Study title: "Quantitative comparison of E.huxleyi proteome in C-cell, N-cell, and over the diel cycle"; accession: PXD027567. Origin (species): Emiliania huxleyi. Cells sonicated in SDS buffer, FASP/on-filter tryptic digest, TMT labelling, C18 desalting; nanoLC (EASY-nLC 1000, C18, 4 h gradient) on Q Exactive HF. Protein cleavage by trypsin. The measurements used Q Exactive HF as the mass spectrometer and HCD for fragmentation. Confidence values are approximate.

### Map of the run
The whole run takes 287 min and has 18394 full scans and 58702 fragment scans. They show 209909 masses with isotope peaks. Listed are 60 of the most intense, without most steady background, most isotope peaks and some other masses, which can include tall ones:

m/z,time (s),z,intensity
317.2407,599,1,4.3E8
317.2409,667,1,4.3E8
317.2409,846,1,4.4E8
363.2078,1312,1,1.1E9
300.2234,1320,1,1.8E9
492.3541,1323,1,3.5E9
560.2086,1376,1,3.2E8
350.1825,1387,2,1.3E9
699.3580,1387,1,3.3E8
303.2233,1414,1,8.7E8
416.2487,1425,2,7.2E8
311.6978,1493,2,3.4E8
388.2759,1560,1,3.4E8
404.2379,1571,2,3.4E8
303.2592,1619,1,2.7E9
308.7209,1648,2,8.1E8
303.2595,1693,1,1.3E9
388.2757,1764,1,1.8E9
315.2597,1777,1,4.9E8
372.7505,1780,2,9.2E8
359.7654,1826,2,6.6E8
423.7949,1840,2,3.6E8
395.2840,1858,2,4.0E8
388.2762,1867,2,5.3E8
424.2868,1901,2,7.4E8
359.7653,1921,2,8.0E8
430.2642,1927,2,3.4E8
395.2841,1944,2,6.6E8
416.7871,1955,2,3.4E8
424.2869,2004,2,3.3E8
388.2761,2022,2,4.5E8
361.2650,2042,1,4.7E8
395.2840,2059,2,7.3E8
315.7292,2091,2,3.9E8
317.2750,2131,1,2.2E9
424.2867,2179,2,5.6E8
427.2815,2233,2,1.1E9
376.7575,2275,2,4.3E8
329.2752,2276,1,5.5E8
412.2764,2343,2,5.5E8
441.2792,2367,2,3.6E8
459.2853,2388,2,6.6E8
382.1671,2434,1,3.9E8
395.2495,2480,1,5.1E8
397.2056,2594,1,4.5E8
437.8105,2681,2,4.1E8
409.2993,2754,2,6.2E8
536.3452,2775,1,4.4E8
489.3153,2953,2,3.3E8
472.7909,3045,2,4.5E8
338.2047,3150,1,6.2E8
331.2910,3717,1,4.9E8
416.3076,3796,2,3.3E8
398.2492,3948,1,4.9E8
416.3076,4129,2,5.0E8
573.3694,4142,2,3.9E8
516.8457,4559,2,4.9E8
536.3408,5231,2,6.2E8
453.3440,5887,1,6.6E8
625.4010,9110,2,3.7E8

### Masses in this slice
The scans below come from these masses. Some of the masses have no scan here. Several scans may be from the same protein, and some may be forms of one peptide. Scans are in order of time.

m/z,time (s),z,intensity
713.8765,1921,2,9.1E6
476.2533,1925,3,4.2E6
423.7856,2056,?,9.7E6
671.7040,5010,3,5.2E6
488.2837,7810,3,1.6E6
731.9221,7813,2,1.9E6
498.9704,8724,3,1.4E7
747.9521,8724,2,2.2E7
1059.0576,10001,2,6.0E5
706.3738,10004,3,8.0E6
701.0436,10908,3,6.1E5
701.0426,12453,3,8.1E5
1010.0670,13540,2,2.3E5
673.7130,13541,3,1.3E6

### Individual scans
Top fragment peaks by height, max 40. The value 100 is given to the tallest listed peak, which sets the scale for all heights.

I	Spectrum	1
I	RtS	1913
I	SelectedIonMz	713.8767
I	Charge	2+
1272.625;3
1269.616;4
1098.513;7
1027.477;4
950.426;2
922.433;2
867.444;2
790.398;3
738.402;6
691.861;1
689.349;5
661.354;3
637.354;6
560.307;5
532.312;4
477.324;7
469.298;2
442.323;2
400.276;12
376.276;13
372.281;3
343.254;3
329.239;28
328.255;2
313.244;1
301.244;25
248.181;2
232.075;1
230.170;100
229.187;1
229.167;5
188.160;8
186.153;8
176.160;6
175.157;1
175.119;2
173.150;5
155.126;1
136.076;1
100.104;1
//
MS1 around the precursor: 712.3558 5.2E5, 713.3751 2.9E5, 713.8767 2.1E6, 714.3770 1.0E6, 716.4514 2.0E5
Fragment matches: whole tag 230.17 | AC[Carbamidomethyl] internal 232.08 | a_1 301.24 | b_1 329.24 | a_2 372.28 | y_1 376.28 | b_2 400.28 | y_2 477.32 | a_3 532.31 | b_3 560.31 | y_3 637.35 | a_4 661.35 | b_4 689.35 | y_4 738.40 | b_5 790.40 | y_5 867.44 | a_6 922.43 | b_6 950.43 | y_6 1027.48 | y_7 1098.51
Interpretation: [TMT6plex]-VAC[Carbamidomethyl]ETC[Carbamidomethyl]TK[TMT6plex] (very strong, 99%)
From: methionine adenosyltransferase (EHUX00137_LOCUS9428, A0A7S3RWI7)

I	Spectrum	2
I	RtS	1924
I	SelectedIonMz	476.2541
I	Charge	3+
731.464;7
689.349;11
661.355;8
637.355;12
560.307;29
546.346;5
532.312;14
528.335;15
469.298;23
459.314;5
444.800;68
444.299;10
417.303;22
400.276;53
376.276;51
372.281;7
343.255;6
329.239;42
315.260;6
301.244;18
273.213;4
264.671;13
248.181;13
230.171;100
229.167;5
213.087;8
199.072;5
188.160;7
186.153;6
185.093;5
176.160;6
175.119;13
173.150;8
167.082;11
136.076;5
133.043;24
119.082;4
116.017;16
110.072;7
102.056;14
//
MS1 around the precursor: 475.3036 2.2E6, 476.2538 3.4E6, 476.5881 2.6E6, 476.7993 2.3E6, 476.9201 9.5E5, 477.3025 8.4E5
Same neutral mass as scan 1, at another charge and at about the same time. Recurring here: that scan's b_1, b_2, b_3, b_4, y_1 and y_3.
Fragment matches: imm(E) 102.06 | imm(C(cam)) 133.04 | whole tag 230.17 | a_1 301.24 | b_1 329.24 | a_2 372.28 | y_1 376.28 | b_2 400.28 | y_2-H2O 459.31 | a_3 532.31 | b_3 560.31 | y_3 637.36 | a_4 661.36 | b_4 689.35
Interpretation: [TMT6plex]-VAC[Carbamidomethyl]ETC[Carbamidomethyl]TK[TMT6plex] (very strong, 99%)
From: methionine adenosyltransferase (EHUX00137_LOCUS9428, A0A7S3RWI7)

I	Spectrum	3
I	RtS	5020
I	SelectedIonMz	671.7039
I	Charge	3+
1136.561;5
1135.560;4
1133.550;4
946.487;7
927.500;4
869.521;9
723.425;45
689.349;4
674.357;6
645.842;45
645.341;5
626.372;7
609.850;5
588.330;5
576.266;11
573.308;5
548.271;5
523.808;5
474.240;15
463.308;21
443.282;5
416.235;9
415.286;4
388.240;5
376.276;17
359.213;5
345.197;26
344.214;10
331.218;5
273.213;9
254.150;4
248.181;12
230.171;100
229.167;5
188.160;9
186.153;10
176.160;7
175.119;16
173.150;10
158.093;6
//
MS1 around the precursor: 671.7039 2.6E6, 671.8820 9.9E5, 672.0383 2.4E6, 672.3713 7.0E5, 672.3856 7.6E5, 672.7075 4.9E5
Fragment matches: whole tag 230.17 | b_1 345.20 | y_1 376.28 | a_2 388.24 | b_2 416.24 | y_2 463.31 | b_5++ 523.81 | a_3 548.27 | b_3 576.27 | b_6++ 588.33 | y_3 626.37 | b_7++ 645.84 | b_4 689.35 | y_4 723.43
Interpretation: [TMT6plex]-DAC[Carbamidomethyl]LK[TMT6plex]EDPYSK[TMT6plex] (very strong, 99%)
From: methionine adenosyltransferase (EHUX00137_LOCUS9428, A0A7S3RWI7)

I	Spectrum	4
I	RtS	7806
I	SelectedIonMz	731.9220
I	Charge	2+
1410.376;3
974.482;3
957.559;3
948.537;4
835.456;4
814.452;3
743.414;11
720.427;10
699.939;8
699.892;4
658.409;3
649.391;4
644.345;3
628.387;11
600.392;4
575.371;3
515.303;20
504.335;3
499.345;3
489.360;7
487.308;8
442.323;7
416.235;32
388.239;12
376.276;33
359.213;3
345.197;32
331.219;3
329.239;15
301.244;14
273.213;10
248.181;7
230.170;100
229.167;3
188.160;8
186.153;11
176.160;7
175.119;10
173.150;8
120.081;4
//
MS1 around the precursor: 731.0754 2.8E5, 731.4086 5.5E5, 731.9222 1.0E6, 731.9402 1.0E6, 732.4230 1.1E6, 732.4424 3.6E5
Fragment matches: whole tag 230.17 | b_1 345.20 | y_1 376.28 | a_2 388.24 | b_2 416.24 | a_3 487.31 | y_2 489.36 | b_3 515.30 | a_4 600.39 | b_4 628.39 | y_3 649.39 | y_4 720.43 | b_5 743.41 | b_6 814.45 | y_5 835.46 | y_6 948.54 | b_7 974.48
Interpretation: [TMT6plex]-DAVLDAC[Carbamidomethyl]LK[TMT6plex] (very strong, 99%)
From: methionine adenosyltransferase (EHUX00137_LOCUS9428, A0A7S3RWI7)

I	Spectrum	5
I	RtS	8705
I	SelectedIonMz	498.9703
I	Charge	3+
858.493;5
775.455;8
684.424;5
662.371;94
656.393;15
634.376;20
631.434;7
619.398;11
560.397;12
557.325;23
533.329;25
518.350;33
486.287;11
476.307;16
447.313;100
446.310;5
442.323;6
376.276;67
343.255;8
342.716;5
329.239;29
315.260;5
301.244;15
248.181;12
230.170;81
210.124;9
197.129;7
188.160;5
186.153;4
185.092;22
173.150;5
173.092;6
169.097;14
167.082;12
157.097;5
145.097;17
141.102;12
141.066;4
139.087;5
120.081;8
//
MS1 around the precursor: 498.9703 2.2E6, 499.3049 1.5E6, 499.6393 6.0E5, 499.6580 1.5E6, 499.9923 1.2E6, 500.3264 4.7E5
Fragment matches: imm(F) 120.08 | TA-CO internal 145.10 | TA internal 173.09 | whole tag 230.17 | a_1 301.24 | b_1 329.24 | y_1 376.28 | y_2 447.31 | b_2 476.31 | y_3 518.35 | b_3 533.33 | y_4 619.40 | a_4 634.38 | b_4 662.37 | b_5 775.46 | b_6-H2O 858.49
Interpretation: [TMT6plex]-VFGEITTAAK[TMT6plex] (very strong, 99%)
From: methionine adenosyltransferase (EHUX00137_LOCUS9428, A0A7S3RWI7)

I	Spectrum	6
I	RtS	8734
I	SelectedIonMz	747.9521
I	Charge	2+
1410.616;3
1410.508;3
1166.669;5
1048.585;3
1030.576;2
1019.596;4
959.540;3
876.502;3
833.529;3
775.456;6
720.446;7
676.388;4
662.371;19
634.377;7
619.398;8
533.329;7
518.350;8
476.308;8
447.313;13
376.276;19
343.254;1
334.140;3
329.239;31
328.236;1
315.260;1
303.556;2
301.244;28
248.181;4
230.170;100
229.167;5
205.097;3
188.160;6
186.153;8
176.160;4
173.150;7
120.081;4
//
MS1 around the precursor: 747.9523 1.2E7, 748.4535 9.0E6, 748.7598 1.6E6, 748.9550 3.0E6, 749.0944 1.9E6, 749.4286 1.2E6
The same neutral mass as scan 5, in a different charge state and at about the same time. Shared peaks include that scan's b_2, b_3, b_4, b_5, y_1, y_2, y_3 and y_4.
Fragment matches: imm(F) 120.08 | FG internal 205.10 | whole tag 230.17 | a_1 301.24 | b_1 329.24 | FGE internal 334.14 | y_1 376.28 | y_2 447.31 | b_2 476.31 | y_3 518.35 | b_3 533.33 | y_4 619.40 | a_4 634.38 | b_4 662.37 | y_5 720.45 | b_5 775.46 | y_6 833.53 | b_6 876.50 | b_7-H2O 959.54 | y_8 1019.60 | b_8-H2O 1030.58 | b_8 1048.59 | y_9 1166.67
Interpretation: [TMT6plex]-VFGEITTAAK[TMT6plex] (very strong, 99%)
From: methionine adenosyltransferase (EHUX00137_LOCUS9428, A0A7S3RWI7)

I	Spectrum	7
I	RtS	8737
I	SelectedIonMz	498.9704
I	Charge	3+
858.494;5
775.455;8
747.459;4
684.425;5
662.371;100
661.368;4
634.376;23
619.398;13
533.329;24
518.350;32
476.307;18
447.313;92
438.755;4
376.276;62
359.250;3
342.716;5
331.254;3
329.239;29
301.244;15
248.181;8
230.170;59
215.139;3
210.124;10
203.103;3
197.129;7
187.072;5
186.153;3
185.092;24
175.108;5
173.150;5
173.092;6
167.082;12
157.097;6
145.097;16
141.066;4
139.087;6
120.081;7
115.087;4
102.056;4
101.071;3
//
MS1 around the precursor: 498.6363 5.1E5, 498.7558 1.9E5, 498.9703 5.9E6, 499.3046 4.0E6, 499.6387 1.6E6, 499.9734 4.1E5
Same neutral mass as scan 6, in a different charge state and at about the same time. Shared peaks include scan 6's b_2, b_3, b_4, b_5, y_1, y_2, y_3 and y_4.
Fragment matches: imm(E) 102.06 | imm(F) 120.08 | TA-CO internal 145.10 | TA internal 173.09 | TT-CO internal 175.11 | TT-H2O internal 185.09 | GE internal 187.07 | IT-H2O internal 197.13 | TT internal 203.10 | IT internal 215.14 | whole tag 230.17 | a_1 301.24 | b_1 329.24 | y_1-NH3 359.25 | y_1 376.28 | y_2 447.31 | b_2 476.31 | y_3 518.35 | b_3 533.33 | y_4 619.40 | a_4 634.38 | b_4 662.37 | a_5 747.46 | b_5 775.46 | b_6-H2O 858.49
Interpretation: [TMT6plex]-VFGEITTAAK[TMT6plex] (very strong, 99%)
From: methionine adenosyltransferase (EHUX00137_LOCUS9428, A0A7S3RWI7)

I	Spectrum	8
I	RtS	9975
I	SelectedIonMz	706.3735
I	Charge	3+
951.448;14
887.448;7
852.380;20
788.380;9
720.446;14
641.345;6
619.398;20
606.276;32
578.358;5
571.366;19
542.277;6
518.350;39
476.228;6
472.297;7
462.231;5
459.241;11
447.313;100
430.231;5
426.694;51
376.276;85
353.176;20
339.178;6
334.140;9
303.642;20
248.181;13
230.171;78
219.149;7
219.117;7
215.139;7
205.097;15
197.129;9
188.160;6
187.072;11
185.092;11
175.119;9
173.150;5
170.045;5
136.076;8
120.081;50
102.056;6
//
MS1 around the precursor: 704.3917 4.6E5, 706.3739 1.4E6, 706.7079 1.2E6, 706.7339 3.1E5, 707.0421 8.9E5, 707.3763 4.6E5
Relative to scan 6, the neutral mass is about 622.21 Da heavier. Recurring here: that scan's y_1, y_2, y_3, y_4 and y_5. Moved by the same mass: that scan's b_1 to 951.45 (b_6 here).
Fragment matches: imm(E) 102.06 | imm(F) 120.08 | GE internal 187.07 | IT-H2O internal 197.13 | FG internal 205.10 | IT internal 215.14 | whole tag 230.17 | FGE internal 334.14 | y_1 376.28 | y_2 447.31 | b_2 459.24 | y_3 518.35 | b_3-CH4SO 542.28 | b_3 606.28 | y_4 619.40 | b_4-CH4SO 641.35 | y_5 720.45 | b_5-CH4SO 788.38 | b_5 852.38 | b_6-CH4SO 887.45 | b_6 951.45
Interpretation: [TMT6plex]-DNM[Oxidation]VM[Oxidation]VFGEITTAAK[TMT6plex] (very strong, 99%)
From: methionine adenosyltransferase (EHUX00137_LOCUS9428, A0A7S3RWI7)

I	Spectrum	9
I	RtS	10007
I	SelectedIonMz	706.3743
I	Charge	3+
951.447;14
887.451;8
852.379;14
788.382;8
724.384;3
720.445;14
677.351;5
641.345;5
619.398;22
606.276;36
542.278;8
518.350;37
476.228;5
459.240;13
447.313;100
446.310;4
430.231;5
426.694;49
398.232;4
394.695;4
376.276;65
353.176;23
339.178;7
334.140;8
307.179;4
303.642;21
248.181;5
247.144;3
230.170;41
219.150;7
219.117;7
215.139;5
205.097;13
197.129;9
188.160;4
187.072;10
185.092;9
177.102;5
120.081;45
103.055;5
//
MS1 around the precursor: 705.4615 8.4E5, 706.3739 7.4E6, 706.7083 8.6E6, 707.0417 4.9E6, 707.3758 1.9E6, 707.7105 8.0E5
Same precursor as scan 8. Recurring here: that scan's b_3, b_5, b_6, y_1, y_2, y_3, y_4 and y_5.
Fragment matches: imm(F) 120.08 | FG-CO internal 177.10 | GE internal 187.07 | IT-H2O internal 197.13 | FG internal 205.10 | IT internal 215.14 | VF-CO internal 219.15 | whole tag 230.17 | VF internal 247.14 | FGE internal 334.14 | y_1 376.28 | y_2 447.31 | b_2 459.24 | y_3 518.35 | b_3-CH4SO 542.28 | b_3 606.28 | y_4 619.40 | b_4-CH4SO 641.35 | y_5 720.45 | b_5-CH4SO 788.38 | b_5 852.38 | b_6-CH4SO 887.45 | b_6 951.45
Interpretation: [TMT6plex]-DNM[Oxidation]VM[Oxidation]VFGEITTAAK[TMT6plex] (very strong, 99%)
From: methionine adenosyltransferase (EHUX00137_LOCUS9428, A0A7S3RWI7)

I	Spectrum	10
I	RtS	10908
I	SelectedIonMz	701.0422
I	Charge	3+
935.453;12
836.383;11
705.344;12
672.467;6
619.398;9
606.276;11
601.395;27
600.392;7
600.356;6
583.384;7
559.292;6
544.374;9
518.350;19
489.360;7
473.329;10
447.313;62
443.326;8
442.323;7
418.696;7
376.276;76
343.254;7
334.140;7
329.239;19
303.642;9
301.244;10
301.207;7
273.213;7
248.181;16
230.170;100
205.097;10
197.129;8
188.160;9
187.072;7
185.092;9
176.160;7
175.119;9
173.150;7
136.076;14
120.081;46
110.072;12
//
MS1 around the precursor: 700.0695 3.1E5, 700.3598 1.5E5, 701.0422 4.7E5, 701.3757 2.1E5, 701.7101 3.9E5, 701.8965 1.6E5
Against scan 8, the neutral mass is about 15.99 Da lighter. The peaks in common include scan 8's b_3, y_1, y_2, y_3 and y_4. Shifted by that mass: that scan's b_5 to 836.38, b_6 to 935.45.
Fragment matches: imm(F) 120.08 | GE internal 187.07 | FG internal 205.10 | whole tag 230.17 | FGE internal 334.14 | y_1 376.28 | y_2 447.31 | y_3 518.35 | b_3 606.28 | y_4 619.40 | b_4 705.34 | b_5 836.38 | b_6 935.45
Interpretation: [TMT6plex]-DNM[Oxidation]VMVFGEITTAAK[TMT6plex] (very strong, 99%)
From: methionine adenosyltransferase (EHUX00137_LOCUS9428, A0A7S3RWI7)

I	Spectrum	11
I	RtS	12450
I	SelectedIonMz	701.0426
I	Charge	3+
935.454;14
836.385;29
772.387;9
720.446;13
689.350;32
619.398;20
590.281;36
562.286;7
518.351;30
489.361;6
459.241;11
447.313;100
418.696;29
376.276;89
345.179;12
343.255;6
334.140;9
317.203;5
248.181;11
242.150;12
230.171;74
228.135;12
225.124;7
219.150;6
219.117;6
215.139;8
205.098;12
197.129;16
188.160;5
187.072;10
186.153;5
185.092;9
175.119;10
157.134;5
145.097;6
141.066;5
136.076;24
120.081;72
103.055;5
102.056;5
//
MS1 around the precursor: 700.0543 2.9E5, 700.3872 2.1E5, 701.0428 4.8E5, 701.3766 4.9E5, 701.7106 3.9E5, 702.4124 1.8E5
The same precursor as scan 10, but 26 min later. A modification may sit on another residue here, which would move the fragments between the two sites. Recurring here: scan 10's b_5, b_6, y_1, y_2, y_3 and y_4.
Fragment matches: imm(E) 102.06 | imm(F) 120.08 | GE internal 187.07 | IT-H2O internal 197.13 | FG internal 205.10 | IT internal 215.14 | whole tag 230.17 | a_1 317.20 | FGE internal 334.14 | TTAA internal 345.18 | y_1 376.28 | y_2 447.31 | b_2 459.24 | y_3 518.35 | a_3 562.29 | b_3 590.28 | y_4 619.40 | b_4 689.35 | y_5 720.45 | b_5-CH4SO 772.39 | b_5 836.39 | b_6 935.45
Interpretation: [TMT6plex]-DNMVM[Oxidation]VFGEITTAAK[TMT6plex] (very strong, 99%)
From: methionine adenosyltransferase (EHUX00137_LOCUS9428, A0A7S3RWI7)

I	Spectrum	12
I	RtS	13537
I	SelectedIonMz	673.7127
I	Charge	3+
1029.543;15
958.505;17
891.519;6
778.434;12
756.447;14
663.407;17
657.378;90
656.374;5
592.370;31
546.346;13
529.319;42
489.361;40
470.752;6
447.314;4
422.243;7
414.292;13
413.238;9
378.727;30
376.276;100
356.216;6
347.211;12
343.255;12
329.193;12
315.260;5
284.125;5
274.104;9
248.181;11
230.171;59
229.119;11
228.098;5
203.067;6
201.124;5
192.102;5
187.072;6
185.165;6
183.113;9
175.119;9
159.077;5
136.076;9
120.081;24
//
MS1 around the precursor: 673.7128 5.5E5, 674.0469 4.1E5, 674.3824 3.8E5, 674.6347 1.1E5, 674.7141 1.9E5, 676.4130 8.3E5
Fragment matches: AD-CO internal 159.08 | AD internal 187.07 | LD-CO internal 201.12 | SD internal 203.07 | LD internal 229.12 | whole tag 230.17 | SDA internal 274.10 | a_1 315.26 | b_1 343.26 | y_1 376.28 | b_2 414.29 | y_2 489.36 | b_3 529.32 | y_3 592.37 | b_4 657.38 | y_4 663.41 | b_5 756.45 | y_5 778.43 | y_6 891.52 | b_7 958.51 | b_8 1029.54
Interpretation: [TMT6plex]-LADQVSDAVLDACLK[TMT6plex] (very strong, 99%)
From: methionine adenosyltransferase (EHUX00137_LOCUS9428, A0A7S3RWI7)

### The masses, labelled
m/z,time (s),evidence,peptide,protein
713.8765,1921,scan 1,[TMT6plex]-VAC[Carbamidomethyl]ETC[Carbamidomethyl]TK[TMT6plex],methionine adenosyltransferase (A0A7S3RWI7)
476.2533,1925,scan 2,[TMT6plex]-VAC[Carbamidomethyl]ETC[Carbamidomethyl]TK[TMT6plex],methionine adenosyltransferase (A0A7S3RWI7)
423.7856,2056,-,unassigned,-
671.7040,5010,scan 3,[TMT6plex]-DAC[Carbamidomethyl]LK[TMT6plex]EDPYSK[TMT6plex],methionine adenosyltransferase (A0A7S3RWI7)
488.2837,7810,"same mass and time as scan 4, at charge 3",[TMT6plex]-DAVLDAC[Carbamidomethyl]LK[TMT6plex],methionine adenosyltransferase (A0A7S3RWI7)
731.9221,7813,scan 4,[TMT6plex]-DAVLDAC[Carbamidomethyl]LK[TMT6plex],methionine adenosyltransferase (A0A7S3RWI7)
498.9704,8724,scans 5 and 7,[TMT6plex]-VFGEITTAAK[TMT6plex],methionine adenosyltransferase (A0A7S3RWI7)
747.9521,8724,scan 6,[TMT6plex]-VFGEITTAAK[TMT6plex],methionine adenosyltransferase (A0A7S3RWI7)
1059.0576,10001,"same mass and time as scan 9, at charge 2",[TMT6plex]-DNM[Oxidation]VM[Oxidation]VFGEITTAAK[TMT6plex],methionine adenosyltransferase (A0A7S3RWI7)
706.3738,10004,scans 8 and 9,[TMT6plex]-DNM[Oxidation]VM[Oxidation]VFGEITTAAK[TMT6plex],methionine adenosyltransferase (A0A7S3RWI7)
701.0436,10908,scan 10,[TMT6plex]-DNM[Oxidation]VMVFGEITTAAK[TMT6plex],methionine adenosyltransferase (A0A7S3RWI7)
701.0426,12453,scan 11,[TMT6plex]-DNMVM[Oxidation]VFGEITTAAK[TMT6plex],methionine adenosyltransferase (A0A7S3RWI7)
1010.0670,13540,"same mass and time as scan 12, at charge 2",[TMT6plex]-LADQVSDAVLDACLK[TMT6plex],methionine adenosyltransferase (A0A7S3RWI7)
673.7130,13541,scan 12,[TMT6plex]-LADQVSDAVLDACLK[TMT6plex],methionine adenosyltransferase (A0A7S3RWI7)

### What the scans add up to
- Scans 1, 2, 3, 4, 5, 6, 7, 8, 9, 10, 11 and 12: 6 peptides of methionine adenosyltransferase (EHUX00137_LOCUS9428, A0A7S3RWI7). These scans cover residues 50-93 of its 493 residues.